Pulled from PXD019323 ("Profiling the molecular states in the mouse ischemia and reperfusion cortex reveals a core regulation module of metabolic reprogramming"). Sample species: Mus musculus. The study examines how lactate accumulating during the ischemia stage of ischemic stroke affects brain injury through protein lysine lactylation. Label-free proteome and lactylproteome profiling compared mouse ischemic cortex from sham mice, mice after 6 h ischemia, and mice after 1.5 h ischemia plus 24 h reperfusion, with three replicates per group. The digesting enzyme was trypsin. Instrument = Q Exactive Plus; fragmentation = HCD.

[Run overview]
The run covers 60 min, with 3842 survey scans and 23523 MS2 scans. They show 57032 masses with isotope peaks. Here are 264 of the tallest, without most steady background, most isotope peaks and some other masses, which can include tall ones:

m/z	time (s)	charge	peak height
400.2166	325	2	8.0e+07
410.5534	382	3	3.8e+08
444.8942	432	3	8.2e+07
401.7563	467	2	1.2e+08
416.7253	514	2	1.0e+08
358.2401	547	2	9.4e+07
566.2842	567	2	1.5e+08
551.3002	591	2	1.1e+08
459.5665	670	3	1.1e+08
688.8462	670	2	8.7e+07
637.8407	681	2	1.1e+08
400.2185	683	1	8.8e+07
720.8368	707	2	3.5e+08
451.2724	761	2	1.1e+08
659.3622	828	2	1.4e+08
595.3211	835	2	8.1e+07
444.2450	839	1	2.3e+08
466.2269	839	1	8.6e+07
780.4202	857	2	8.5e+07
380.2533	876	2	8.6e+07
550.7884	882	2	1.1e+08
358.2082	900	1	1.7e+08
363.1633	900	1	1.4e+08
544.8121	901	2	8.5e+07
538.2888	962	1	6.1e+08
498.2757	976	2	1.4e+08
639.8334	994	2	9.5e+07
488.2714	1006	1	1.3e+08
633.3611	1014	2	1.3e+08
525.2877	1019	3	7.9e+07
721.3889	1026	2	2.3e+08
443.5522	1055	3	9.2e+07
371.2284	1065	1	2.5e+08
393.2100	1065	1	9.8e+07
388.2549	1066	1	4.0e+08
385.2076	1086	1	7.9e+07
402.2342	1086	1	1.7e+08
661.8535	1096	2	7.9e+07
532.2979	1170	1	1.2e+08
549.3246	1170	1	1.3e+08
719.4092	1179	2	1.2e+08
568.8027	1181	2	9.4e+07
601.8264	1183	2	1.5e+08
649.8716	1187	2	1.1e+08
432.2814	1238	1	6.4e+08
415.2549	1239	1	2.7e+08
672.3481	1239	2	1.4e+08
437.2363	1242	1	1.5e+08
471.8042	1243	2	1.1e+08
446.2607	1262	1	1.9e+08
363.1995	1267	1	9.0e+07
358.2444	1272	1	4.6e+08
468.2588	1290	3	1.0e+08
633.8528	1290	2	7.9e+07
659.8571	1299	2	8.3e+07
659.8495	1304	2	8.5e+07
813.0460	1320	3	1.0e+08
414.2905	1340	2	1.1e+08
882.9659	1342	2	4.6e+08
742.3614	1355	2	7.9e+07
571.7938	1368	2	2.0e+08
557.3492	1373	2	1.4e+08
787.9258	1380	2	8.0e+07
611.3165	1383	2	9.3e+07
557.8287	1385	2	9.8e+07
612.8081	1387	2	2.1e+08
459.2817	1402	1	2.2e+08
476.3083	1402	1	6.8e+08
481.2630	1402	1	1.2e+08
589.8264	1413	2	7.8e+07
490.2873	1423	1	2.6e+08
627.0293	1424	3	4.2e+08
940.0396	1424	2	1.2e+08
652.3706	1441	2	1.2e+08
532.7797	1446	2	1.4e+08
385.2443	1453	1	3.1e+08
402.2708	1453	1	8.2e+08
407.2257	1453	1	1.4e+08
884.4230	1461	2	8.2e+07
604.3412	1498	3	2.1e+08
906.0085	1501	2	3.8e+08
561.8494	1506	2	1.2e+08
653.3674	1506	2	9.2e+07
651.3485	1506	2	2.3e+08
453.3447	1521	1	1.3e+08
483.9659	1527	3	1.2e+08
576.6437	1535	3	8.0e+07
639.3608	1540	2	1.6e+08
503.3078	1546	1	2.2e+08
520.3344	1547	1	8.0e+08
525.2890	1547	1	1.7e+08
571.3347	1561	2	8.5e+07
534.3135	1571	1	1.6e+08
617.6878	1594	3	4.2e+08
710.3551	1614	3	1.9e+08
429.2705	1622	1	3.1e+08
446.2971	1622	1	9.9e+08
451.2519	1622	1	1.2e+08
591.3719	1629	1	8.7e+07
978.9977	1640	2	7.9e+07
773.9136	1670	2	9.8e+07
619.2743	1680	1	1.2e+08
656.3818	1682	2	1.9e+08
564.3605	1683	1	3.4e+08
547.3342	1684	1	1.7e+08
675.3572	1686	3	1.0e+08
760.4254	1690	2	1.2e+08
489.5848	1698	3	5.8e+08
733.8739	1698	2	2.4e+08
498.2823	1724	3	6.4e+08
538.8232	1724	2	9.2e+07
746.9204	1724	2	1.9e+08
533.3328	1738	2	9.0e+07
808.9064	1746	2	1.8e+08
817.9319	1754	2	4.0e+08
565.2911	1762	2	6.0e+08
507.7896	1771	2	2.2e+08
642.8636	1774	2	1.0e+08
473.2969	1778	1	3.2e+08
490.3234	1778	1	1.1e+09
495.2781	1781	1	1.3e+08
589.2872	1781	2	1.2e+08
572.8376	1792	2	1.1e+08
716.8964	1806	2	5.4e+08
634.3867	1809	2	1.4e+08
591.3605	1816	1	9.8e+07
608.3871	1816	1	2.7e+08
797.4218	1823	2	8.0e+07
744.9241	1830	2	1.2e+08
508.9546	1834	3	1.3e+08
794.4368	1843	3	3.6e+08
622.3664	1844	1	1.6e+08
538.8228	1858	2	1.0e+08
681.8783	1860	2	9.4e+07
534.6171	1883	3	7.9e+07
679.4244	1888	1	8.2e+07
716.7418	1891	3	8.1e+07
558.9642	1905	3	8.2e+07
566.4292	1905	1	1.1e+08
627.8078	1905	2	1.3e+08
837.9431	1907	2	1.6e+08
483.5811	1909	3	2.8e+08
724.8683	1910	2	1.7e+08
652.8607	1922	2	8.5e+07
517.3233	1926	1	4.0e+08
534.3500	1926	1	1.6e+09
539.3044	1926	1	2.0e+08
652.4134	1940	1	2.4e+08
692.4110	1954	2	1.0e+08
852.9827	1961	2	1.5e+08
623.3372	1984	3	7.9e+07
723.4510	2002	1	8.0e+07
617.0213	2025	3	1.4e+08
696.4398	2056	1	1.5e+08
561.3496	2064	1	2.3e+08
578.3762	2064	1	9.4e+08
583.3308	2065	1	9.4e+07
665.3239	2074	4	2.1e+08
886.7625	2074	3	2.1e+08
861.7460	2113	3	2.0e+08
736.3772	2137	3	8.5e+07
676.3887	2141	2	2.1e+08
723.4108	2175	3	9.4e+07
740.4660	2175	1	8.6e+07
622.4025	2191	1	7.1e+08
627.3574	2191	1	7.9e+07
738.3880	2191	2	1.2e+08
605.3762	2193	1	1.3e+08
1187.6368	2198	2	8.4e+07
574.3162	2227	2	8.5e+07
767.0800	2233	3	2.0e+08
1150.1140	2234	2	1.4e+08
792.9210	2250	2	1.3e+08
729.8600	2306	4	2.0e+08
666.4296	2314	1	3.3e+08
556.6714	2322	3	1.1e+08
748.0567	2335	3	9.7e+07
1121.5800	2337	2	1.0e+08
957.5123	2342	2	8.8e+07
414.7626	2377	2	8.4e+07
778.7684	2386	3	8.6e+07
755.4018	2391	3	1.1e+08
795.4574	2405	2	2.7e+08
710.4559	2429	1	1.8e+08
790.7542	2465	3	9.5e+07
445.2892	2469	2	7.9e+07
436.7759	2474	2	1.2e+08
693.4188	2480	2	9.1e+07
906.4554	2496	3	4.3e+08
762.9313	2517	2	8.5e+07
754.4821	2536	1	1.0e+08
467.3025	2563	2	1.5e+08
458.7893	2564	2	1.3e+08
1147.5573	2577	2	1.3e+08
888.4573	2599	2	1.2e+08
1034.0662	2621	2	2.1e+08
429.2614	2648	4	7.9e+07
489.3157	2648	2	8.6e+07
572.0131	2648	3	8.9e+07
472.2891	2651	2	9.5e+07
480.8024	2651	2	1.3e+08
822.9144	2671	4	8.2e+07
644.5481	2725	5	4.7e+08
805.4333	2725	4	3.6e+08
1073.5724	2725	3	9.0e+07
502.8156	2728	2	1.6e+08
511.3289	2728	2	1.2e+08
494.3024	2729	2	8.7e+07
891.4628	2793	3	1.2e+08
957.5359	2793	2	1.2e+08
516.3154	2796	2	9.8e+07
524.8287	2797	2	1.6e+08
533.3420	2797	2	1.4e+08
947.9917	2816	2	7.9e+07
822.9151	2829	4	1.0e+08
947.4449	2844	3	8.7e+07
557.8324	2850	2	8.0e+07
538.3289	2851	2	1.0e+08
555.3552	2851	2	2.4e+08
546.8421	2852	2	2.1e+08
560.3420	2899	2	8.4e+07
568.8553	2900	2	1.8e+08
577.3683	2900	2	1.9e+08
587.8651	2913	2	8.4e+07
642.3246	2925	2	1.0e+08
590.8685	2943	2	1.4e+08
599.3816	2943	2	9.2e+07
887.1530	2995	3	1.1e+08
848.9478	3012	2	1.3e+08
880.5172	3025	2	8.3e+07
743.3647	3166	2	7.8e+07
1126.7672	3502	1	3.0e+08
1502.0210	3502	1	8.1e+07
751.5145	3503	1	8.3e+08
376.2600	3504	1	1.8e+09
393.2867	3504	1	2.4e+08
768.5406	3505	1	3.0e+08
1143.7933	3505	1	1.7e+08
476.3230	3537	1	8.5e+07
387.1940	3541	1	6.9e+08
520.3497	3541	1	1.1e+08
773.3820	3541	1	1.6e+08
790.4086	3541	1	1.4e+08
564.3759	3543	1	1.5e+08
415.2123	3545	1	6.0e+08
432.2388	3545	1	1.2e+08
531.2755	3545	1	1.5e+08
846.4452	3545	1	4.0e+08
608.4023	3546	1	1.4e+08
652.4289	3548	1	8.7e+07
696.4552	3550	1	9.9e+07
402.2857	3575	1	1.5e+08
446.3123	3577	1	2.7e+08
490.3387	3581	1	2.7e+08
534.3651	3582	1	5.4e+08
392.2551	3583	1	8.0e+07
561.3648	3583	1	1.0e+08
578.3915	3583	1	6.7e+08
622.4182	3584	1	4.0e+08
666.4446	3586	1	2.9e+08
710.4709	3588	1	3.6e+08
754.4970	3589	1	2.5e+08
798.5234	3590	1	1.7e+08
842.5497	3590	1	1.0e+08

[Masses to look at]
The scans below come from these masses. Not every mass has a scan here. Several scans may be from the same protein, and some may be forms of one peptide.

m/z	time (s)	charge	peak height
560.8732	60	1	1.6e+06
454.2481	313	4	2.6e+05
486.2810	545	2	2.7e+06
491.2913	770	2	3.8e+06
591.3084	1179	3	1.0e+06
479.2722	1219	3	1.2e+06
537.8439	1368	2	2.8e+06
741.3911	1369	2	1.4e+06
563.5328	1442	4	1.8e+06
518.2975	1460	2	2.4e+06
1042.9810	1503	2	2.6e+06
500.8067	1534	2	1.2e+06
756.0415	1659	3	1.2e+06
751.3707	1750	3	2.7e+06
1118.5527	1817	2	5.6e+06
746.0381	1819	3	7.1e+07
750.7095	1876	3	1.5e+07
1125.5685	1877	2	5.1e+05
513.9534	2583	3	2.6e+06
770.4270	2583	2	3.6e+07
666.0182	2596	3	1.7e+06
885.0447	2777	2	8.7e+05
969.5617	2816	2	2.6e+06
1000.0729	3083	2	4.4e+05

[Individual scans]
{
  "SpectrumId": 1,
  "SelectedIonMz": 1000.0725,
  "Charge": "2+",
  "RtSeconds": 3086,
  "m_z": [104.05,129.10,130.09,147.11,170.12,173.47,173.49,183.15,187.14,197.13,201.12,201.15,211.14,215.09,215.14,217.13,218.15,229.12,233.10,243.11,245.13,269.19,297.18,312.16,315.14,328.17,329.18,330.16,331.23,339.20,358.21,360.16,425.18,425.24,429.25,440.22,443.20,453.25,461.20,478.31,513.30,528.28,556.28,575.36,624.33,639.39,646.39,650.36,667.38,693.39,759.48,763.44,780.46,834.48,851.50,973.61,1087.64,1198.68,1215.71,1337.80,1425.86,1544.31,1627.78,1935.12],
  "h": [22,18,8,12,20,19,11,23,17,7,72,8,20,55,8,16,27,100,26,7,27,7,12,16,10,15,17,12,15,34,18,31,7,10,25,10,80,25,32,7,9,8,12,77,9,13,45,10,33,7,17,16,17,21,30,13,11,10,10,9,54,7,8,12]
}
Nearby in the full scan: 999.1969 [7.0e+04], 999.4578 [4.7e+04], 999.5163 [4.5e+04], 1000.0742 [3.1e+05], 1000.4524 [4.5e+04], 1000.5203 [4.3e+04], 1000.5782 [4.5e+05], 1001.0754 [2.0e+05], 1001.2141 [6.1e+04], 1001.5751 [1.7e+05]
Call: DLMTLPIQNK(hib)LAPFIAK
ID confidence: 0.90
From: Ferrochelatase, mitochondrial (Fech, P22315)
Ions assigned:
229.12 → b2
443.20 → b4-18
575.36 → y5
201.12 → a2
215.09 → internal MT-18
1425.86 → y12
646.39 → y6
339.20 → internal PIQ
667.38 → internal PIQNK(hib)
461.20 → b4
360.16 → b3
218.15 → y2
245.13 → internal LM
233.10 → internal MT
453.25 → internal PIQN
429.25 → internal LAPF
183.15 → internal LP-28
104.05 → M immonium
211.14 → internal LP
358.21 → internal PFI
129.10 → y1-18
780.46 → internal PIQNK(hib)L
759.48 → y7
187.14 → internal TL-28
329.18 → internal NK(hib)
331.23 → y3
973.61 → y8
556.28 → b5-18
147.11 → y1
1087.64 → y9
1215.71 → y10
1198.68 → y10-17
513.30 → internal NK(hib)LA
215.14 → internal TL
130.09 → y1-17
197.13 → internal TL-18
243.11 → internal QN
478.31 → y4

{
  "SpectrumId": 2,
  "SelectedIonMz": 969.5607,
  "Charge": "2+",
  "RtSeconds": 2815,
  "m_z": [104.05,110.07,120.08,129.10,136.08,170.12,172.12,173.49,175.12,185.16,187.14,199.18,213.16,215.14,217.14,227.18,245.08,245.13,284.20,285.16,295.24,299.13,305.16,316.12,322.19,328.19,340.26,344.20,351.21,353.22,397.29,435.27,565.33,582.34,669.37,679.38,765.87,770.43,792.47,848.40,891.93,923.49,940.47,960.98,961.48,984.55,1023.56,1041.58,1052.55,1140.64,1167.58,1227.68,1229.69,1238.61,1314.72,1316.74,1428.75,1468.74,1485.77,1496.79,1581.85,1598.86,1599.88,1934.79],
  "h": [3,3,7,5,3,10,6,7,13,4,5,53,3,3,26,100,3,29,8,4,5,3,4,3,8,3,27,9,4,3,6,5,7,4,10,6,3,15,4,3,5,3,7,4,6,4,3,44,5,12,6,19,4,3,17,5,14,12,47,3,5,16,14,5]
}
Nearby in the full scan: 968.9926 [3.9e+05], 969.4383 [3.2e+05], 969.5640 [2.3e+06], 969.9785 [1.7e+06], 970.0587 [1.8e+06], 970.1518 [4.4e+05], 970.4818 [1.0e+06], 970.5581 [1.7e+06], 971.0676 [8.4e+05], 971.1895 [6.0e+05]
Call: LLIIGNSSVGK(hib)TSFLFR
ID confidence: 0.35
Close rivals: ILIIGNSSVGK(hib)TSFLFR (0.35); LLLIGNSSVGK(hib)TSFLFR (0.15)
From: Ras-related protein Rab-3B (Rab3b, Q9CZT8) (or a close relative)
Ions assigned (best match):
227.18 → b2
199.18 → a2
1485.77 → y13
1041.58 → y8
340.26 → b3
1227.68 → y10
1314.72 → y11
1598.86 → y14
770.43 → y6
1428.75 → y12
175.12 → y1
1468.74 → y13-17
1140.64 → y9
669.37 → y5
284.20 → internal IIG
322.19 → y2
120.08 → F immonium
397.29 → internal LIIG
435.27 → y3
582.34 → y4
285.16 → internal IGN
984.55 → y7
305.16 → y2-17
1023.56 → y8-18

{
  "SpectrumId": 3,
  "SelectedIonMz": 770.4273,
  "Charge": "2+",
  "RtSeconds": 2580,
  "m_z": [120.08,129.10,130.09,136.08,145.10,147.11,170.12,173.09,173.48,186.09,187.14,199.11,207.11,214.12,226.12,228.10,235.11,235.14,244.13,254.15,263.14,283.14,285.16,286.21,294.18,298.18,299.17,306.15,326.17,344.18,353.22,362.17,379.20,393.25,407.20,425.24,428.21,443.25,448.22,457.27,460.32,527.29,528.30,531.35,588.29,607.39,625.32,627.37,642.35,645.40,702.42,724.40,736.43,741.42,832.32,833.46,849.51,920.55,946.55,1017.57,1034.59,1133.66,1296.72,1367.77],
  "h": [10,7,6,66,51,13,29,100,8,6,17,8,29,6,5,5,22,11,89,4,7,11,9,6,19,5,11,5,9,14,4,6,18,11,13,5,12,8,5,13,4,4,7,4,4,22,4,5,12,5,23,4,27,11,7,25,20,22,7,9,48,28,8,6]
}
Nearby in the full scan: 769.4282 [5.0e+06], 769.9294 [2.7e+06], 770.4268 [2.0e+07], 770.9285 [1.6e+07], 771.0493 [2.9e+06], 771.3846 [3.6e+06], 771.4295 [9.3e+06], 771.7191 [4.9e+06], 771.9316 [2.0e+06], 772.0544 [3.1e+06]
Call: TAAYVNAIEK(hib)VFK
ID confidence: 0.90
From: Glutamate dehydrogenase 1, mitochondrial (Glud1, P26443)
Ions assigned:
173.09 → b2
244.13 → b3
136.08 → Y immonium
145.10 → a2
1034.59 → y8
207.11 → internal AY-28
1133.66 → y9
736.43 → y5
607.39 → y4
235.11 → internal AY
920.55 → y7
849.51 → y6
294.18 → y2
379.20 → a4
344.18 → internal EK(hib)
457.27 → internal IEK(hib)
147.11 → y1
407.20 → b4
428.21 → internal NAIE
235.14 → internal YV-28
299.17 → internal NAI
393.25 → y3
120.08 → F immonium
285.16 → internal VNA
1017.57 → y8-17
326.17 → internal EK(hib)-18
1296.72 → y10
443.25 → internal EK(hib)V
263.14 → internal YV
528.30 → internal AIEK(hib)
129.10 → y1-18
1367.77 → y11
186.09 → internal NA
214.12 → internal VN
130.09 → y1-17
226.12 → b3-18
448.22 → internal AYVN
306.15 → internal AAY
425.24 → internal EK(hib)V-18

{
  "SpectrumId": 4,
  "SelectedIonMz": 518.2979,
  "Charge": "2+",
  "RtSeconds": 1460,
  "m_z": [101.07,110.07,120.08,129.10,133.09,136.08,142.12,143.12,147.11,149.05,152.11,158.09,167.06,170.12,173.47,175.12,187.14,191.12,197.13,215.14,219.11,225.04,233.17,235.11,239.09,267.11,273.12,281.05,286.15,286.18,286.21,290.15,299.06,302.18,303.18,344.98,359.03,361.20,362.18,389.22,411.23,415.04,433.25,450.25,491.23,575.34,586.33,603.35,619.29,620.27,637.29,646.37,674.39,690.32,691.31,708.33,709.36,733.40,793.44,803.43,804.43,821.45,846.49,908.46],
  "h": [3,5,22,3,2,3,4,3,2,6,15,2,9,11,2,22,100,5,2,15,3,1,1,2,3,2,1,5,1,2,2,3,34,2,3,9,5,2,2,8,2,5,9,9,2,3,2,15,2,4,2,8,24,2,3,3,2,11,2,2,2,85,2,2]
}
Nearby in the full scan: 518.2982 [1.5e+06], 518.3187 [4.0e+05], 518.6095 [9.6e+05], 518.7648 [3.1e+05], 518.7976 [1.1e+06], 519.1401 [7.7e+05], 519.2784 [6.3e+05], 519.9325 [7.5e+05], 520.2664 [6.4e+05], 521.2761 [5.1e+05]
Call: TIFAK(hib)VDR
ID confidence: 0.90
From: 26S proteasome non-ATPase regulatory subunit 12 (Psmd12, Q9D8W5)
Ions assigned:
187.14 → a2
821.45 → y6
674.39 → y5
175.12 → y1
120.08 → F immonium
215.14 → b2
603.35 → y4
433.25 → b4
389.22 → y3
191.12 → internal FA-28
290.15 → y2
219.11 → internal FA
286.18 → internal AK(hib)
411.23 → y6(2+)
804.43 → y6-17
586.33 → y4-17
158.09 → y1-17
197.13 → b2-18
302.18 → y4(2+)
273.12 → y2-17

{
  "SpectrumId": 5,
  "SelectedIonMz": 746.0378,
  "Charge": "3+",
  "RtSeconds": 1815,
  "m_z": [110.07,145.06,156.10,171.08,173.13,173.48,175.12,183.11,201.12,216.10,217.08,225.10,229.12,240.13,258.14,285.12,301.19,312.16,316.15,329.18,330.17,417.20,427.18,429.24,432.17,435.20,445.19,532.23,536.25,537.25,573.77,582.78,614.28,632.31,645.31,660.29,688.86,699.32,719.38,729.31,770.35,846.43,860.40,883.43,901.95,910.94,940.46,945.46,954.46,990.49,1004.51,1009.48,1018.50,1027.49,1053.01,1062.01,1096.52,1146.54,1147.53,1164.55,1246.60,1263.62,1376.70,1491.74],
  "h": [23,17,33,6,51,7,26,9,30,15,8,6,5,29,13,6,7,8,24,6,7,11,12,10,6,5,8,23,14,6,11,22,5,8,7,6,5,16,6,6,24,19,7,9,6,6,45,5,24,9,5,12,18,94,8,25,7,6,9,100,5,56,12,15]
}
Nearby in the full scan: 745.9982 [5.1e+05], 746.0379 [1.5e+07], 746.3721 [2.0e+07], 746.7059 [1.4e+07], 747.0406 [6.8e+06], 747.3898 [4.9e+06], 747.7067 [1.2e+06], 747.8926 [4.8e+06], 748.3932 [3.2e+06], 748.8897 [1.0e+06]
Call: ISGASEK(lac)DIVHSGLAYTMER
ID confidence: 0.90
From: Glutamate dehydrogenase 1, mitochondrial (Glud1, P26443)
Ions assigned:
1164.55 → y10
1027.49 → y9
1263.62 → y11
173.13 → a2
940.46 → y8
201.12 → b2
240.13 → b3-18
175.12 → y1
1062.01 → y19(2+)
316.15 → internal K(lac)D
770.35 → y6
954.46 → y16(2+)
110.07 → H immonium
532.23 → internal SEK(lac)D
582.78 → y10(2+)
846.43 → y14(2+)
1018.50 → y18(2+)
145.06 → internal SG
699.32 → y5
1491.74 → y13
216.10 → internal SGA
536.25 → y4
258.14 → b3
1009.48 → y9-18
1376.70 → y12
427.18 → internal EK(lac)D-18
417.20 → y3-18
573.77 → y10-18(2+)
429.24 → internal K(lac)DI
883.43 → y7
1147.53 → y10-17
183.11 → b2-18
1053.01 → y19-18(2+)
445.19 → internal EK(lac)D
312.16 → internal EK(lac)-18
632.31 → y11(2+)
217.08 → internal SE
301.19 → a4
860.40 → b8
330.17 → internal EK(lac)
910.94 → y15(2+)
901.95 → y15-18(2+)
225.10 → internal HS
329.18 → b4
1146.54 → y10-18
945.46 → y16-18(2+)
1246.60 → y11-17
435.20 → y3
688.86 → y12(2+)
229.12 → internal DI

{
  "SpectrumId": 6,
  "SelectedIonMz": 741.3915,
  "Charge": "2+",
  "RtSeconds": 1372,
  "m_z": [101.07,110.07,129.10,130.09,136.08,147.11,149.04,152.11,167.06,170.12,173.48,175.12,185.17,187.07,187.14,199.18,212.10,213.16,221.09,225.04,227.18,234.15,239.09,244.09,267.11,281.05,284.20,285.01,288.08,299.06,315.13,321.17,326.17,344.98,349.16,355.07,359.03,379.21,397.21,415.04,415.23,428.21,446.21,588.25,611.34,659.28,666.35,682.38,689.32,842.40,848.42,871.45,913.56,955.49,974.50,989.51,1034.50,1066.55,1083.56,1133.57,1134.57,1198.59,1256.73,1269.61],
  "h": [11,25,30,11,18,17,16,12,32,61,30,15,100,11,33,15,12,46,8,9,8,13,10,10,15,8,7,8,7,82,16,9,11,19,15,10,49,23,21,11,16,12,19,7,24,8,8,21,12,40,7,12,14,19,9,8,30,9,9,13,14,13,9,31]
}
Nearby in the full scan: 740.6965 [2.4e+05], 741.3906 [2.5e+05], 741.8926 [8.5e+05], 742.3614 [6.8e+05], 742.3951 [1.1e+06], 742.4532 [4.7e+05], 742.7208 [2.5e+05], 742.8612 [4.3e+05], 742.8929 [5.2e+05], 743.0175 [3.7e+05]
Call: IVADQLC(cam)AK(hib)YSK
ID confidence: 0.90
From: IST1 homolog (Ist1, Q9CX00)
Ions assigned:
185.17 → a2
213.16 → b2
842.40 → y6
1269.61 → y10
129.10 → y1-18
611.34 → y4
682.38 → y5
397.21 → y3
446.21 → internal C(cam)AK(hib)
955.49 → y7
136.08 → Y immonium
147.11 → y1
315.13 → internal ADQ
234.15 → y2
1198.59 → y9
871.45 → b8
428.21 → internal ADQL
101.07 → Q immonium
130.09 → y1-17
1083.56 → y8
284.20 → b3

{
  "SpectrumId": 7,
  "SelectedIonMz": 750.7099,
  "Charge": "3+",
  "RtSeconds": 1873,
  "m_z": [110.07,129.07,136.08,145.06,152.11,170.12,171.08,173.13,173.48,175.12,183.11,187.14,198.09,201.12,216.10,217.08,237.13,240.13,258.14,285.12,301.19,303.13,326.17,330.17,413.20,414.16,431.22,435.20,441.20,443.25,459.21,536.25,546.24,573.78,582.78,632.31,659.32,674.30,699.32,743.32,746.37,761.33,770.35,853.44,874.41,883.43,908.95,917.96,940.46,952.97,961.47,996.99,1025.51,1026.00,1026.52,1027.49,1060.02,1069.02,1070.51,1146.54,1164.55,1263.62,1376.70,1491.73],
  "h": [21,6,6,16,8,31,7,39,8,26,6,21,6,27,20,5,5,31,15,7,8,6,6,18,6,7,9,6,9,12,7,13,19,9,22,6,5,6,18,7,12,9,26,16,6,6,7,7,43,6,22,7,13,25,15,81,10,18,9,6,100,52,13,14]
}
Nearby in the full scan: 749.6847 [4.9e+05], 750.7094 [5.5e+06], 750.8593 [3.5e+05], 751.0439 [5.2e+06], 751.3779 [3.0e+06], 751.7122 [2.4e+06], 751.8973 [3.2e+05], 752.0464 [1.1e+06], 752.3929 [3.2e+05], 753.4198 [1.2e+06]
Compared with scan 5, the neutral mass is about 14.02 Da heavier. Recurring here: scan 5's y8, y9, y10, y10(2+), y11, y11(2+), y12 and y13. Shifted by that mass, divided by the ion's charge: that scan's b8 to 874.41, y14(2+) to 853.44, y15(2+) to 917.96, y16(2+) to 961.47, y18(2+) to 1025.51.
Call: ISGASEK(hib)DIVHSGLAYTMER
ID confidence: 0.90
From: Glutamate dehydrogenase 1, mitochondrial (Glud1, P26443)
Ions assigned:
1164.55 → y10
1027.49 → y9
1263.62 → y11
940.46 → y8
173.13 → a2
240.13 → b3-18
201.12 → b2
770.35 → y6
175.12 → y1
1026.00 → y18(2+) M+1
961.47 → y16(2+)
582.78 → y10(2+)
110.07 → H immonium
216.10 → internal SGA
546.24 → internal SEK(hib)D
1069.02 → y19(2+)
699.32 → y5
330.17 → internal K(hib)D
853.44 → y14(2+)
145.06 → internal SG
258.14 → b3
1491.73 → y13
1376.70 → y12
1025.51 → y18(2+)
536.25 → y4
443.25 → internal K(hib)DI
746.37 → y13(2+)
573.78 → y10-18(2+)
431.22 → internal SEK(hib)
441.20 → internal EK(hib)D-18
917.96 → y15(2+)
459.21 → internal EK(hib)D
908.95 → y15-18(2+)
996.99 → y17(2+)
632.31 → y11(2+)
1146.54 → y10-18
883.43 → y7
874.41 → b8
413.20 → internal SEK(hib)-18
136.08 → Y immonium
435.20 → y3
183.11 → b2-18
198.09 → internal SGA-18
303.13 → internal SGAS
129.07 → internal GA
217.08 → internal SE
237.13 → internal VH

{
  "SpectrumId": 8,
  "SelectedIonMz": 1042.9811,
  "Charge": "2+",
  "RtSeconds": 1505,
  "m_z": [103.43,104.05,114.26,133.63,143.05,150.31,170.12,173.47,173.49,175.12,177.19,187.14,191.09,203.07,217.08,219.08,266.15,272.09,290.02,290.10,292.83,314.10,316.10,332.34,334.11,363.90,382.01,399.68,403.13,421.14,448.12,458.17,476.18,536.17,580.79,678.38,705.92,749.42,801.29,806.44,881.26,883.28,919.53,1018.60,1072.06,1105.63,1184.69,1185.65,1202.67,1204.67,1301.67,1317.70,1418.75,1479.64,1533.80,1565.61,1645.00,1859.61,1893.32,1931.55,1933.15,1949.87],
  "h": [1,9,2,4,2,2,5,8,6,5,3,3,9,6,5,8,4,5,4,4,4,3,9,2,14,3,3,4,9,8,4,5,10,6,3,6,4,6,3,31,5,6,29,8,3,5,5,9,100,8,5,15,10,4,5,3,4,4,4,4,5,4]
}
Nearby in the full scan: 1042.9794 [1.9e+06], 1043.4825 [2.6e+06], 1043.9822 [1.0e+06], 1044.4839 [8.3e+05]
Call: MSDSMDTDPSVLGASK(hib)TTR
ID confidence: 0.90
From: Ras-related protein Rab-3B (Rab3b, Q9CZT8)
Ions assigned:
1202.67 → y11
806.44 → y7
919.53 → y8
1317.70 → y12
334.11 → b3
1418.75 → y13
104.05 → M immonium
316.10 → b3-18
191.09 → a2
1185.65 → y11-17
403.13 → b4-18
219.08 → b2
421.14 → b4
1018.60 → y9
678.38 → y5
883.28 → b8
749.42 → y6
203.07 → internal SD
1105.63 → y10
217.08 → internal DT
175.12 → y1
272.09 → internal SDS-18
1533.80 → y14
290.10 → internal SDS

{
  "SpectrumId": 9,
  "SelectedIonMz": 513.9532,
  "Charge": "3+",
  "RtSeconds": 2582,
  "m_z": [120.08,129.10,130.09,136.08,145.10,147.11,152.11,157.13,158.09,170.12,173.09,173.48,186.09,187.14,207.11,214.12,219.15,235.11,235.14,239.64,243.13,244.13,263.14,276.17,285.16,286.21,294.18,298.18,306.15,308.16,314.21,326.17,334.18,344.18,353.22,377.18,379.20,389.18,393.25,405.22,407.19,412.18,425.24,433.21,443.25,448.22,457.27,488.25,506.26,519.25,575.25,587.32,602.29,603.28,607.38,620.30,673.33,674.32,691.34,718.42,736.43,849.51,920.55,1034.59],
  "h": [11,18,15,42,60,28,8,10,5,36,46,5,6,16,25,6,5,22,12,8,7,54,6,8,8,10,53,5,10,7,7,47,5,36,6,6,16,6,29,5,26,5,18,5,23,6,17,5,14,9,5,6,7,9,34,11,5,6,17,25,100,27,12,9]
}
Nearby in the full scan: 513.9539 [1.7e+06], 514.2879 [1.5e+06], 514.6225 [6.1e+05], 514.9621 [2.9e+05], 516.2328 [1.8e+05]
Same neutral mass as scan 3, in a different charge state and at about the same time. Shared peaks include scan 3's y1, y2, y3, y4, y5, y6, y7 and y8.
Call: TAAYVNAIEK(hib)VFK
ID confidence: 0.90
From: Glutamate dehydrogenase 1, mitochondrial (Glud1, P26443)
Ions assigned:
736.43 → y5
145.10 → a2
244.13 → b3
294.18 → y2
326.17 → internal EK(hib)-18
173.09 → b2
136.08 → Y immonium
344.18 → internal EK(hib)
607.38 → y4
393.25 → y3
147.11 → y1
849.51 → y6
407.19 → b4
207.11 → internal AY-28
718.42 → y5-18
443.25 → internal EK(hib)V
235.11 → internal AY
129.10 → y1-18
425.24 → internal EK(hib)V-18
457.27 → internal IEK(hib)
691.34 → b7
379.20 → a4
130.09 → y1-17
506.26 → b5
235.14 → internal YV-28
920.55 → y7
120.08 → F immonium
620.30 → b6
286.21 → internal K(hib)V-28
306.15 → internal AAY
1034.59 → y8
603.28 → b6-17
276.17 → y2-18
285.16 → internal VNA
243.13 → internal IE
602.29 → b6-18
314.21 → internal K(hib)V
389.18 → b4-18
214.12 → internal VN
263.14 → internal YV
186.09 → internal NA
448.22 → internal AYVN
674.32 → b7-17
488.25 → b5-18
673.33 → b7-18
158.09 → internal NA-28
334.18 → internal AYV
405.22 → internal AAYV

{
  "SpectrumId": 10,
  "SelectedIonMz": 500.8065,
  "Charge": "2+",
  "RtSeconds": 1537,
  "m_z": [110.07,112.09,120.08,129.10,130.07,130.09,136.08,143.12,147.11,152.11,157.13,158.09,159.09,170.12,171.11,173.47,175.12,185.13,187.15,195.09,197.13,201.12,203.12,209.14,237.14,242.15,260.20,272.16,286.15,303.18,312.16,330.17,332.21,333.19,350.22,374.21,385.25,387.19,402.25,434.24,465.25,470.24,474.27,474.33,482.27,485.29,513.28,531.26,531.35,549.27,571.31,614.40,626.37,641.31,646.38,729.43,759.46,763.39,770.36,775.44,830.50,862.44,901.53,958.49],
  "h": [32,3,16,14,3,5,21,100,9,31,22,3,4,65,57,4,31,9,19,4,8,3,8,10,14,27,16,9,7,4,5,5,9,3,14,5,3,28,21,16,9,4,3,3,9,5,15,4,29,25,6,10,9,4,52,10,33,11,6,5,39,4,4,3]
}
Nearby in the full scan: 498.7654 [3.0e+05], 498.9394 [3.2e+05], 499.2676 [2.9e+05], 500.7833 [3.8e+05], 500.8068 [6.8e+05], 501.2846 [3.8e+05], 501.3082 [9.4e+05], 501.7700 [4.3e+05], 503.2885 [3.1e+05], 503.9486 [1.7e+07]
Call: GLALDGK(hib)LK
ID confidence: 0.85
Close rivals: GIALDGK(hib)IK (0.05)
From: Beta-arrestin-1 (Arrb1, Q8BWG8) (or a close relative)
Ions assigned (best match):
143.12 → a2
171.11 → b2
646.38 → y5
830.50 → y7
759.46 → y6
531.35 → y4
387.19 → internal DGK(hib)
242.15 → b3
260.20 → y2
129.10 → y1-18
147.11 → y1
130.09 → y1-17
474.33 → y3
385.25 → internal GK(hib)L

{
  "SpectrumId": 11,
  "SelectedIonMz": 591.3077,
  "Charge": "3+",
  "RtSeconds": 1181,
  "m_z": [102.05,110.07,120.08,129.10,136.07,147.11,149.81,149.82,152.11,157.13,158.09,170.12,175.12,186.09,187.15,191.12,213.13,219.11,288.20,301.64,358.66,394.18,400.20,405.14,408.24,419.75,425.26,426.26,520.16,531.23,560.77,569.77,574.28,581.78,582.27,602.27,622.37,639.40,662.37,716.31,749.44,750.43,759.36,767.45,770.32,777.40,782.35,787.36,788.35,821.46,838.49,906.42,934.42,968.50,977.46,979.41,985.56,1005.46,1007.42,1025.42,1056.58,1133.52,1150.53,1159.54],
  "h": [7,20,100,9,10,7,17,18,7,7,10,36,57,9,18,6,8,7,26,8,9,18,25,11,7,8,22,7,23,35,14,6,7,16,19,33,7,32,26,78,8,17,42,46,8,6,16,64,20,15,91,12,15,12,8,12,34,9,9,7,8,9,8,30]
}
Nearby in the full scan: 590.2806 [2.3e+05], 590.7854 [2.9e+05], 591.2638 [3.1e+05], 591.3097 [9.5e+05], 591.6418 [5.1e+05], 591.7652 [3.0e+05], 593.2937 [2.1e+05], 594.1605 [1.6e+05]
Call: RQDMANAFAQK(hib)HLR
ID confidence: 0.90
From: Isoform 2 of Engulfment and cell motility protein 2 (Elmo2, Q8BHL5-2) (or a close relative)
Ions assigned:
120.08 → F immonium
838.49 → y6
716.31 → b6
787.36 → b7
175.12 → y1
767.45 → y5
759.36 → a7
531.23 → b4
985.56 → y7
602.27 → b5
639.40 → y4
288.20 → y2
400.20 → b3
425.26 → y3
110.07 → H immonium
394.18 → b7(2+)
750.43 → y5-17
934.42 → b8
821.46 → y6-17
906.42 → a8
158.09 → y1-17
1005.46 → b9
358.66 → b6(2+)
1133.52 → b10
186.09 → internal AN
977.46 → a9
419.75 → y6(2+)
301.64 → b5(2+)
770.32 → b7-17
1056.58 → y8
213.13 → y3(2+)
408.24 → y3-17
574.28 → a5
622.37 → y4-17
219.11 → internal AF
191.12 → internal AF-28

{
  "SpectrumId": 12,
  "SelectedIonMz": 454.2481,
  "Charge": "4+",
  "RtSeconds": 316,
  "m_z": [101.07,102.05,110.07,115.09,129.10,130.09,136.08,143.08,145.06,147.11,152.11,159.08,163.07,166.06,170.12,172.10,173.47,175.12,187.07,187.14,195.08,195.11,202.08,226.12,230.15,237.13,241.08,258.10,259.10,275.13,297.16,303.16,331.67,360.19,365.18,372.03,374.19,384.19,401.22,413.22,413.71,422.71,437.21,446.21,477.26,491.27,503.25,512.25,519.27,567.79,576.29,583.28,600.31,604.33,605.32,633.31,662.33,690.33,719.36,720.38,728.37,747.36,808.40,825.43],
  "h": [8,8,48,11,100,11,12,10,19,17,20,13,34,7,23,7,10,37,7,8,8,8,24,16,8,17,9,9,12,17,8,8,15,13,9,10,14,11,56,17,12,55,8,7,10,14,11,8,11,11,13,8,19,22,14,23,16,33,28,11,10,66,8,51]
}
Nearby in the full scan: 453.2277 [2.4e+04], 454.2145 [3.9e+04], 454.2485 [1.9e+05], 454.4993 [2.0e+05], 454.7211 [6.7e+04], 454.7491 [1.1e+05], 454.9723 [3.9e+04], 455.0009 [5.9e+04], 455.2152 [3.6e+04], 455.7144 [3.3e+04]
Call: VHHAK(hib)TTKPQAQPER
ID confidence: 0.55
Close rivals: VHHAKTTK(hib)PQAQPER (0.30)
From: Ferrochelatase, mitochondrial (Fech, P22315)
Ions assigned (best match):
401.22 → y3
825.43 → y7
110.07 → H immonium
175.12 → y1
600.31 → y5
413.22 → y7(2+)
237.13 → b2
374.19 → b3
384.19 → y3-17
519.27 → y9-17(2+)
477.26 → y8(2+)
728.37 → y6
808.40 → y7-17
297.16 → internal PQA
102.05 → E immonium
583.28 → y5-17
101.07 → Q immonium
512.25 → y4-17

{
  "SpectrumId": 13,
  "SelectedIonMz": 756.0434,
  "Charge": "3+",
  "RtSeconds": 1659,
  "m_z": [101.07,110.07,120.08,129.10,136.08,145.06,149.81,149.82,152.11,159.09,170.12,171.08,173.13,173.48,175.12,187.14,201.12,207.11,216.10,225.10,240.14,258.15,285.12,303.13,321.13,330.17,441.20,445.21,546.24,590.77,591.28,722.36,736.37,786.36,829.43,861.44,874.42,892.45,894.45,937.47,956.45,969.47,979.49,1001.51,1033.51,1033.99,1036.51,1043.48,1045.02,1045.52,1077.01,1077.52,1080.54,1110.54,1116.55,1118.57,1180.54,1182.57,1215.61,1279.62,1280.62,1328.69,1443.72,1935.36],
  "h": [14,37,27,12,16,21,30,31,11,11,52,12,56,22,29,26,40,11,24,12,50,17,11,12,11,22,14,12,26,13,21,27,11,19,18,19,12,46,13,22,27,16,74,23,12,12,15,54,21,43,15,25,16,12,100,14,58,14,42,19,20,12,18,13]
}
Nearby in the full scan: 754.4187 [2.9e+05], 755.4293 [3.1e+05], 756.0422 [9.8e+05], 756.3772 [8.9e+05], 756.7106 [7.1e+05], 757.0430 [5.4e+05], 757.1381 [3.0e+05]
Relative to scan 7, the neutral mass is about 16.00 Da heavier. Recurring here: scan 7's b2, b3, b8 and y1. Shifted by that mass, divided by the ion's charge: scan 7's y8 to 956.45, y9 to 1043.48, y10 to 1180.54, y10(2+) to 590.77, y11 to 1279.62.
Call: ISGASEK(hib)DIVHSGLAYTM(ox)ER
ID confidence: 0.85
From: Glutamate dehydrogenase 1, mitochondrial (Glud1, P26443)
Ions assigned:
1116.55 → y10-64
979.49 → y9-64
1180.54 → y10
173.13 → a2
1043.48 → y9
240.14 → b3-18
892.45 → y8-64
1045.52 → y19-64(2+) M+1
1215.61 → y11-64
201.12 → b2
110.07 → H immonium
175.12 → y1
956.45 → y8
546.24 → internal SEK(hib)D
1077.52 → y19(2+) M+1
216.10 → internal SGA
937.47 → y16-64(2+)
1045.02 → y19-64(2+)
1280.62 → y11 M+1
861.44 → y14(2+)
1279.62 → y11
1443.72 → y13-64
829.43 → y14-64(2+)
258.15 → b3
136.08 → Y immonium
969.47 → y16(2+)
1077.01 → y19(2+)
590.77 → y10(2+)
1033.51 → y18(2+)
303.13 → internal SGAS
1328.69 → y12-64
874.42 → b8

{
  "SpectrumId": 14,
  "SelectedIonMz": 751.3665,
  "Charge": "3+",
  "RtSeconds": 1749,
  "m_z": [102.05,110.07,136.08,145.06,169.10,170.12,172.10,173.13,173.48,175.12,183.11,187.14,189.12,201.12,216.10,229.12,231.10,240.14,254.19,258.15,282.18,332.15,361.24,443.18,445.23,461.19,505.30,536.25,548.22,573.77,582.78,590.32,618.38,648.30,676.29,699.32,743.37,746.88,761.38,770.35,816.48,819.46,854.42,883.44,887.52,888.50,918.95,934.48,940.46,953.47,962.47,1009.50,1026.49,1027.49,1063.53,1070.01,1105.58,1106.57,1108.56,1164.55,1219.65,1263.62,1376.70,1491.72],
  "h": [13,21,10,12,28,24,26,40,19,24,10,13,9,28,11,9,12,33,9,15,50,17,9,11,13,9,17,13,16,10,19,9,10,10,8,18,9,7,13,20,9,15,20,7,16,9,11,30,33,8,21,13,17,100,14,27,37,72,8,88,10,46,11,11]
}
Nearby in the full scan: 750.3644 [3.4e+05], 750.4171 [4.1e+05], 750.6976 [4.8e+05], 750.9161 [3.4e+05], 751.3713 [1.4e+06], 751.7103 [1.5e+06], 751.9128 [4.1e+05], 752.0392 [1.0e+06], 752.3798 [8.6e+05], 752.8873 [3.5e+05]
Call: ISGASEK(lac)DIVH(ox)SGLAYTMER
ID confidence: 0.40
From: Glutamate dehydrogenase 1, mitochondrial (Glud1, P26443), if the peptide is right
Ions assigned:
1027.49 → y9
173.13 → a2
940.46 → y8
240.14 → b3-18
201.12 → b2
1070.01 → y19(2+)
175.12 → y1
110.07 → H immonium
962.47 → y16(2+)
854.42 → y14(2+)
770.35 → y6
699.32 → y5
1026.49 → y18(2+)
258.15 → b3
102.05 → E immonium
536.25 → y4
216.10 → internal SGA
918.95 → y15(2+)
136.08 → Y immonium
183.11 → b2-18
953.47 → y16-18(2+)
883.44 → y7

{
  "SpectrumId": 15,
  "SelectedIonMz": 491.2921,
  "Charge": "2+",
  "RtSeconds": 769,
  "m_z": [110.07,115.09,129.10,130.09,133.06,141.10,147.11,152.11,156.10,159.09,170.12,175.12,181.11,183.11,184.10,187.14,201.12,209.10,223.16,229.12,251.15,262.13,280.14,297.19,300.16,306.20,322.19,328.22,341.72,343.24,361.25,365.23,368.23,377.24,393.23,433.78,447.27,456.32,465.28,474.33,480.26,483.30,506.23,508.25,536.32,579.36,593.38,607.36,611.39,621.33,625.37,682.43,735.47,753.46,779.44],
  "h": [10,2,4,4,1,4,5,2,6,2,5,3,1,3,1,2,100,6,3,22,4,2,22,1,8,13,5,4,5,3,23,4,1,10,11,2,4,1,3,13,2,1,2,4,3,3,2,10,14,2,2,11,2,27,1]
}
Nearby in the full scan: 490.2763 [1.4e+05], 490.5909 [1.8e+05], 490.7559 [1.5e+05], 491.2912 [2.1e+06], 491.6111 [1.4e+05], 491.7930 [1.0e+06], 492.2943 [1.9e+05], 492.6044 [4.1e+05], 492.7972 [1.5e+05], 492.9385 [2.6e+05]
Call: DIAAHIK(hib)K
ID confidence: 0.90
From: Dynein light chain 1, cytoplasmic (Dynll1, P63168)
Ions assigned:
201.12 → a2
753.46 → y6
361.25 → y2
280.14 → internal AAH
229.12 → b2
611.39 → y4
474.33 → y3
306.20 → y4(2+)
682.43 → y5
393.23 → internal IAAH
110.07 → H immonium
377.24 → y6(2+)
300.16 → b3
209.10 → internal AH
341.72 → y5(2+)
322.19 → internal AHI
147.11 → y1
129.10 → y1-18
328.22 → internal IK(hib)
251.15 → internal HI
130.09 → y1-17
508.25 → b5
223.16 → internal HI-28
343.24 → y2-18
465.28 → internal HIK(hib)
536.32 → internal AHIK(hib)
480.26 → a5
621.33 → b6
433.78 → y7(2+)
456.32 → y3-18
181.11 → internal AH-28

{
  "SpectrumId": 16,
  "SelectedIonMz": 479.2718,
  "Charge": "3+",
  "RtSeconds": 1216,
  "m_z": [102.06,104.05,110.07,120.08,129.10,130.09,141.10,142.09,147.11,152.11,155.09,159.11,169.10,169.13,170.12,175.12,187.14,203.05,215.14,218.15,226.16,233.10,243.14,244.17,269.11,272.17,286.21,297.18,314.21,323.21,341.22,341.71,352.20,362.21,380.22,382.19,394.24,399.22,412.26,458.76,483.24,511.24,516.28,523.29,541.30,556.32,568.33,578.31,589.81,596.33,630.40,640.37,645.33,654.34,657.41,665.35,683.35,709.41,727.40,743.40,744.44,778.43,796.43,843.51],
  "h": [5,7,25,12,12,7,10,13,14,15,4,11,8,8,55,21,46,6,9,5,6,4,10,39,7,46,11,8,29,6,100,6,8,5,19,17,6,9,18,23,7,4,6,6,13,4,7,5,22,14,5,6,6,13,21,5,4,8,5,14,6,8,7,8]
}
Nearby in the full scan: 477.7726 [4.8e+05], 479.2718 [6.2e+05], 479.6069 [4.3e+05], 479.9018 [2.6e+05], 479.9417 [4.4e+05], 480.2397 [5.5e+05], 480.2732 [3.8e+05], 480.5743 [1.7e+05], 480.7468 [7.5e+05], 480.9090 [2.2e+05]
Call: LMHK(hib)LSVEAPPK
ID confidence: 0.90
From: IST1 homolog (Ist1, Q9CX00)
Ions assigned:
341.22 → y3
244.17 → y2
110.07 → H immonium
412.26 → y4
382.19 → b3
147.11 → y1
596.33 → b4
541.30 → y5
129.10 → y1-18
778.43 → b6-18
709.41 → b5
796.43 → b6
568.33 → a4
483.24 → internal MHK(hib)
130.09 → y1-17
104.05 → M immonium
640.37 → y6
394.24 → y4-18
523.29 → y5-18
226.16 → y2-18
323.21 → y3-18
102.06 → E immonium
727.40 → y7
578.31 → b4-18

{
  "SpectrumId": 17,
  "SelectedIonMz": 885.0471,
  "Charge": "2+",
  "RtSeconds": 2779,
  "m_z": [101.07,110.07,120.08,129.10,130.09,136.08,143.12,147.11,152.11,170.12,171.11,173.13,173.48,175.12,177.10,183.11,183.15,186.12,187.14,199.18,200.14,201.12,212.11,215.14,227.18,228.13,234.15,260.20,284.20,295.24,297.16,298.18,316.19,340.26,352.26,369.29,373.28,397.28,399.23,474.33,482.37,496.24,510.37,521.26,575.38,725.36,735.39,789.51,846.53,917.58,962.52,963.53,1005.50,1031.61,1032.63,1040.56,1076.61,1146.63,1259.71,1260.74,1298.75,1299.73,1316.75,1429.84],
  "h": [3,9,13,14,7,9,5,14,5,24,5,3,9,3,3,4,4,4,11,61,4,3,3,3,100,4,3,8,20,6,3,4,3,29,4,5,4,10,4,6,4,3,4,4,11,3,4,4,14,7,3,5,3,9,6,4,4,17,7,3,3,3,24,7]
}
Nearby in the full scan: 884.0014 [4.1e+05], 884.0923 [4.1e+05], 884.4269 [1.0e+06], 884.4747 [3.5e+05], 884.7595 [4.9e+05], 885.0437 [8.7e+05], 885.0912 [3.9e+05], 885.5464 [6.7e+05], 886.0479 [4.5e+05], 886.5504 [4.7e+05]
Call: ILLLGLDNAGK(hib)TTLLK
ID confidence: 0.90
From: ADP-ribosylation factor-like protein 3 (Arl3, Q9WUL7)
Ions assigned:
227.18 → b2
199.18 → a2
340.26 → b3
1316.75 → y12
284.20 → internal LLG
1146.63 → y10
846.53 → y7
147.11 → y1
129.10 → y1-18
187.14 → internal TL-28
575.38 → y5
397.28 → internal LLLG
1031.61 → y9
260.20 → y2
917.58 → y8
1259.71 → y11
1429.84 → y13
130.09 → y1-17
474.33 → y4
171.11 → internal LG
143.12 → internal LG-28
399.23 → internal LGLD
298.18 → internal K(hib)T-18
373.28 → y3
482.37 → a5
510.37 → b5
789.51 → y6
1299.73 → y12-17
1298.75 → y12-18
316.19 → internal K(hib)T
215.14 → internal TL

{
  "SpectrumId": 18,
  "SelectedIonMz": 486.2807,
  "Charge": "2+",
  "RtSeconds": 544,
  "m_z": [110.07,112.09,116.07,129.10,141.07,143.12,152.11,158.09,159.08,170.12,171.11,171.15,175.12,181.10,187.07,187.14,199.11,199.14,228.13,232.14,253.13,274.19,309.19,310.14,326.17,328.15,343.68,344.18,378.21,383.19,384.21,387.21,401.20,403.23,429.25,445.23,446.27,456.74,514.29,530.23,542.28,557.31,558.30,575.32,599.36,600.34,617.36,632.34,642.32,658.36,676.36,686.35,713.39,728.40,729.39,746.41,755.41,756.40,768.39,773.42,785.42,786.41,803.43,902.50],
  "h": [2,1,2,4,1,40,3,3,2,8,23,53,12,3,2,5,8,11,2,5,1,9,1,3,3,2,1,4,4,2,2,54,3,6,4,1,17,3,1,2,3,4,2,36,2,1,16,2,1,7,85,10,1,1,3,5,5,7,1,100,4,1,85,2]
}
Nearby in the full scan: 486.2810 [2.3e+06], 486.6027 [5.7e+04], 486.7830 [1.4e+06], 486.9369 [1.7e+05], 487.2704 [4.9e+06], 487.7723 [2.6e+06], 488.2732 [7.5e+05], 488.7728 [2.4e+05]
Call: VVPTEK(hib)GR
ID confidence: 0.90
From: Ras-related protein Rab-3B (Rab3b, Q9CZT8)
Ions assigned:
773.42 → y6
676.36 → y5
387.21 → y6(2+)
171.15 → a2
575.32 → y4
171.11 → internal PT-28
446.27 → y3
175.12 → y1
199.14 → b2
199.11 → internal PT
658.36 → y5-18
756.40 → y6-17
232.14 → y2
755.41 → y6-18
378.21 → y6-18(2+)
344.18 → internal EK(hib)
557.31 → y4-18
429.25 → y3-17
401.20 → internal EK(hib)G
326.17 → internal EK(hib)-18
310.14 → internal PTE-18
181.10 → internal PT-18
542.28 → internal PTEK(hib)
158.09 → y1-17
383.19 → internal EK(hib)G-18
328.15 → internal PTE
112.09 → R-17 immonium
445.23 → internal TEK(hib)

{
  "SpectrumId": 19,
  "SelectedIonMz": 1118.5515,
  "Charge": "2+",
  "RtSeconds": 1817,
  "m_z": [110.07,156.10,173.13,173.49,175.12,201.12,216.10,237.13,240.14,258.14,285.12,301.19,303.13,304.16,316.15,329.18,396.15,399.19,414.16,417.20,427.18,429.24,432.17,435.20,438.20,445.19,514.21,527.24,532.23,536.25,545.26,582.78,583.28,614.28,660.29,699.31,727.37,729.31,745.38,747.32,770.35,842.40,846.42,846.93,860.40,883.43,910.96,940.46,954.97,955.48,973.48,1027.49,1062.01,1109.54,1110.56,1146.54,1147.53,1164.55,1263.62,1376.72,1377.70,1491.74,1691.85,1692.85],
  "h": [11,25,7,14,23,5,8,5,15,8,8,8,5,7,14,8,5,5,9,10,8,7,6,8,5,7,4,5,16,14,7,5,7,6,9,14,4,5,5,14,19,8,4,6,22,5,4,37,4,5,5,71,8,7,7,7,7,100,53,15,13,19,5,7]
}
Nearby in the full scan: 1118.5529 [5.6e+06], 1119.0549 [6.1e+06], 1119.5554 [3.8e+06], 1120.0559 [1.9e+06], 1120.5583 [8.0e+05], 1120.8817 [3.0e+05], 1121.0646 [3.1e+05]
Same neutral mass as scan 5, in a different charge state and at about the same time. Shared peaks include scan 5's y10, y10(2+), y11, y12, y13, y14(2+), y15(2+) and y19(2+).
Call: ISGASEK(lac)DIVHSGLAYTMER
ID confidence: 0.90
From: Glutamate dehydrogenase 1, mitochondrial (Glud1, P26443)
Ions assigned:
1164.55 → y10
1027.49 → y9
1263.62 → y11
940.46 → y8
175.12 → y1
860.40 → b8
1491.74 → y13
770.35 → y6
532.23 → internal SEK(lac)D
1376.72 → y12
240.14 → b3-18
316.15 → internal K(lac)D
699.31 → y5
536.25 → y4
110.07 → H immonium
417.20 → y3-18
301.19 → a4
842.40 → b8-18
329.18 → b4
258.14 → b3
1062.01 → y19(2+)
216.10 → internal SGA
427.18 → internal EK(lac)D-18
435.20 → y3
1147.53 → y10-17
1146.54 → y10-18
1109.54 → precursor-18(2+)
304.16 → y2
1692.85 → y14 M+1
545.26 → b6
173.13 → a2
583.28 → y10(2+) M+1
429.24 → internal K(lac)DI
445.19 → internal EK(lac)D
846.93 → y14(2+) M+1
201.12 → b2
883.43 → y7
1691.85 → y14
955.48 → b9-18
303.13 → internal SGAS
745.38 → b7
527.24 → b6-18
237.13 → internal VH
582.78 → y10(2+)
973.48 → b9
846.42 → y14(2+)
727.37 → b7-18
910.96 → y15(2+)

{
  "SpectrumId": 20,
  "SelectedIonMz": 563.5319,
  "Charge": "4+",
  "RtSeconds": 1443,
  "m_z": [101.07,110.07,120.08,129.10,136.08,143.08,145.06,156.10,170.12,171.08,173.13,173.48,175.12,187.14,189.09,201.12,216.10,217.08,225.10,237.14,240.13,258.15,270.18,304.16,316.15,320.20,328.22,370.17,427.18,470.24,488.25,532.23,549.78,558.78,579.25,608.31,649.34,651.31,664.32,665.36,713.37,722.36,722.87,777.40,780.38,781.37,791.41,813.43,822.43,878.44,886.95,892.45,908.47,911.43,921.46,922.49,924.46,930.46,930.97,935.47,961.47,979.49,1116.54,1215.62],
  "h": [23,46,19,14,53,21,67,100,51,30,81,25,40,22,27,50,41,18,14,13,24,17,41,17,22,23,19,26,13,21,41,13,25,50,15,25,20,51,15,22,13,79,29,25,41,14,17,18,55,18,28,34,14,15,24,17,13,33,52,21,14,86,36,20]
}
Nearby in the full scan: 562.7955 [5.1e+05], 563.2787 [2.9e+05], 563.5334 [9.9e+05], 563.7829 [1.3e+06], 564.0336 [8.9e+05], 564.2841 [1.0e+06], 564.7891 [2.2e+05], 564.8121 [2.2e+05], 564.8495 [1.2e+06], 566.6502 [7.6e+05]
Call: ISGASEK(hib)DIVHSGLAYTMER picked at isotope +1
ID confidence: 0.30
From: Glutamate dehydrogenase 1, mitochondrial (Glud1, P26443), if the peptide is right
Ions assigned:
173.13 → a2
136.08 → Y immonium
558.78 → precursor-18(4+)
201.12 → b2
110.07 → H immonium
216.10 → internal SGA
175.12 → y1
240.13 → b3-18
304.16 → y2
258.15 → b3
961.47 → y16(2+)
908.47 → b17(2+)

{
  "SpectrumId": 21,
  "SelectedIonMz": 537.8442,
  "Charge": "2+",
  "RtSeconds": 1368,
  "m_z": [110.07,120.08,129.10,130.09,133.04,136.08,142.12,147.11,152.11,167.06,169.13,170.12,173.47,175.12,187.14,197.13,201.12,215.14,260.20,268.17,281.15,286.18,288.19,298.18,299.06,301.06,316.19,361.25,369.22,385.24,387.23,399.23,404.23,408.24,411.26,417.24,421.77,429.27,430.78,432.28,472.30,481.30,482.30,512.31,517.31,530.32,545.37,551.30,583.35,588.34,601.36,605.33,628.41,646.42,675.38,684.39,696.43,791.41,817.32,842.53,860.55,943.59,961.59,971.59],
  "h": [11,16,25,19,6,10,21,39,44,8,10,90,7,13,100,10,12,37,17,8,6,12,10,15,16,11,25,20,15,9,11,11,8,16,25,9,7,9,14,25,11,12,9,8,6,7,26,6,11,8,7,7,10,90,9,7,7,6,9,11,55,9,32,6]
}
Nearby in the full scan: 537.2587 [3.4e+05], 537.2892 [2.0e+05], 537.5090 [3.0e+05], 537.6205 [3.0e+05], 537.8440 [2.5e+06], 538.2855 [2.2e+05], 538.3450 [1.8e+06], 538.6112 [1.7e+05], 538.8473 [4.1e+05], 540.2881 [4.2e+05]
Call: LTK(hib)TLATIK
ID confidence: 0.90
From: 26S proteasome non-ATPase regulatory subunit 12 (Psmd12, Q9D8W5)
Ions assigned:
187.14 → a2
646.42 → y6
860.55 → y7
147.11 → y1
215.14 → b2
961.59 → y8
545.37 → y5
316.19 → internal TK(hib)
432.28 → y4
129.10 → y1-18
411.26 → b3-18
361.25 → y3
130.09 → y1-17
260.20 → y2
298.18 → internal TK(hib)-18
430.78 → y7(2+)
286.18 → internal TLA
481.30 → y8(2+)
472.30 → y8-18(2+)
842.53 → y7-18
387.23 → internal TLAT
399.23 → internal TK(hib)T-18
288.19 → internal TK(hib)-28
628.41 → y6-18
197.13 → b2-18
417.24 → internal TK(hib)T
943.59 → y8-18
429.27 → b3
268.17 → internal TLA-18
512.31 → b4-18
530.32 → b4
696.43 → b6-18
421.77 → y7-18(2+)

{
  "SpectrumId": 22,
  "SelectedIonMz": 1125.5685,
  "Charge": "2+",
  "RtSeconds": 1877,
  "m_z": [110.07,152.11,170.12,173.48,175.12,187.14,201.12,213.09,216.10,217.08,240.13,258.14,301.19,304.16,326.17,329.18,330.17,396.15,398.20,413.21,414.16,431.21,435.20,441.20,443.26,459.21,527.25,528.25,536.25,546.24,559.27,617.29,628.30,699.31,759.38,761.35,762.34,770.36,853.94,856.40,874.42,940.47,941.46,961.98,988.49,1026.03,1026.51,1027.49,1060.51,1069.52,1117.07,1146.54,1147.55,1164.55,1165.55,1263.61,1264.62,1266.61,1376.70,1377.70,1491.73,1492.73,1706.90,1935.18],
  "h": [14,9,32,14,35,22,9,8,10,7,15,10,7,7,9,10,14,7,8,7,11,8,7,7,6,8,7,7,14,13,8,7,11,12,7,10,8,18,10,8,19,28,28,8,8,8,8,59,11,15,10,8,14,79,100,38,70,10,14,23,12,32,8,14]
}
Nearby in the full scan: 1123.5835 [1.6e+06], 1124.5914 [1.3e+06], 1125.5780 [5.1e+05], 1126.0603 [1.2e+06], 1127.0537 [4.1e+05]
Same neutral mass as scan 7, at another charge and at about the same time. The peaks in common include that scan's y5, y6, y8, y9, y10, y11, y12 and y13.
Call: ISGASEK(hib)DIVHSGLAYTMER
ID confidence: 0.90
From: Glutamate dehydrogenase 1, mitochondrial (Glud1, P26443)
Ions assigned:
1165.55 → y10 M+1
1164.55 → y10
1027.49 → y9
1263.61 → y11
175.12 → y1
940.47 → y8
1377.70 → y12 M+1
874.42 → b8
770.36 → y6
240.13 → b3-18
330.17 → internal K(hib)D
536.25 → y4
1376.70 → y12
110.07 → H immonium
546.24 → internal SEK(hib)D
699.31 → y5
1491.73 → y13
1060.51 → y19-17(2+)
258.14 → b3
329.18 → b4
216.10 → internal SGA
201.12 → b2
459.21 → internal EK(hib)D
856.40 → b8-18
398.20 → b5-18
431.21 → internal SEK(hib)
1146.54 → y10-18
441.20 → internal EK(hib)D-18
527.25 → b6-18
435.20 → y3
301.19 → a4
759.38 → b7
304.16 → y2
413.21 → internal SEK(hib)-18
217.08 → internal SE

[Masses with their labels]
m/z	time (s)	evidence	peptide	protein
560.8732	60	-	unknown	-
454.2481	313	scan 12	VHHAK(hib)TTKPQAQPER (site uncertain)	Fech
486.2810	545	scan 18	VVPTEK(hib)GR	Rab3b
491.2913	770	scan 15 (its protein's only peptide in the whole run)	DIAAHIK(hib)K	Dynll1 (rests on one peptide)
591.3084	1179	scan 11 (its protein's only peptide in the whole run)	RQDMANAFAQK(hib)HLR	Elmo2 (or a close relative) (rests on one peptide)
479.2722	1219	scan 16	LMHK(hib)LSVEAPPK	Ist1
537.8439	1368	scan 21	LTK(hib)TLATIK	Psmd12
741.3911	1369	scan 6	IVADQLC(cam)AK(hib)YSK	Ist1
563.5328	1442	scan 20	ISGASEK(hib)DIVHSGLAYTMER picked at isotope +1 (only a guess)	Glud1, if the peptide is right
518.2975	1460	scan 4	TIFAK(hib)VDR	Psmd12
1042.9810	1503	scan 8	MSDSMDTDPSVLGASK(hib)TTR	Rab3b
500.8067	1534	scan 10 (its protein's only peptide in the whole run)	GLALDGK(hib)LK	Arrb1 (or a close relative) (rests on one peptide)
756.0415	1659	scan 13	ISGASEK(hib)DIVHSGLAYTM(ox)ER	Glud1
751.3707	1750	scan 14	ISGASEK(lac)DIVH(ox)SGLAYTMER (only a guess)	Glud1, if the peptide is right
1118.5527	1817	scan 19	ISGASEK(lac)DIVHSGLAYTMER	Glud1
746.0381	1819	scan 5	ISGASEK(lac)DIVHSGLAYTMER	Glud1
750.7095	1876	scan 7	ISGASEK(hib)DIVHSGLAYTMER	Glud1
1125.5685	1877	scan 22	ISGASEK(hib)DIVHSGLAYTMER	Glud1
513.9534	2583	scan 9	TAAYVNAIEK(hib)VFK	Glud1
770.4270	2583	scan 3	TAAYVNAIEK(hib)VFK	Glud1
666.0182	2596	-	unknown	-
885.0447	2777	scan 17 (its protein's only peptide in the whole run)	ILLLGLDNAGK(hib)TTLLK	Arl3 (rests on one peptide)
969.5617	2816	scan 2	LLIIGNSSVGK(hib)TSFLFR (I or L uncertain)	Rab3b (or a close relative)
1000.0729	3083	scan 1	DLMTLPIQNK(hib)LAPFIAK	Fech

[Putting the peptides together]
- Scans 1 and 12: 2 peptides of Ferrochelatase, mitochondrial (Fech, P22315). These scans cover residues 49-63 and 96-112 of its 422 residues.
- Scans 2, 8 and 18: 3 peptides of Ras-related protein Rab-3B (Rab3b, Q9CZT8). These scans cover residues 25-41, 144-151 and 187-205 of its 219 residues. 1 of the peptides could also come from a close relative.
- Scans 3, 5, 7, 9, 13, 19 and 22: 2 peptides of Glutamate dehydrogenase 1, mitochondrial (Glud1, P26443). These scans cover residues 497-516 and 536-548 of its 558 residues. Scans 14 and 20 may belong here too.
- Scans 4 and 21: 2 peptides of 26S proteasome non-ATPase regulatory subunit 12 (Psmd12, Q9D8W5). These scans cover residues 145-153 and 401-408 of its 456 residues.
- Scans 6 and 16: 2 peptides of IST1 homolog (Ist1, Q9CX00). These scans cover residues 119-130 and 148-159 of its 362 residues.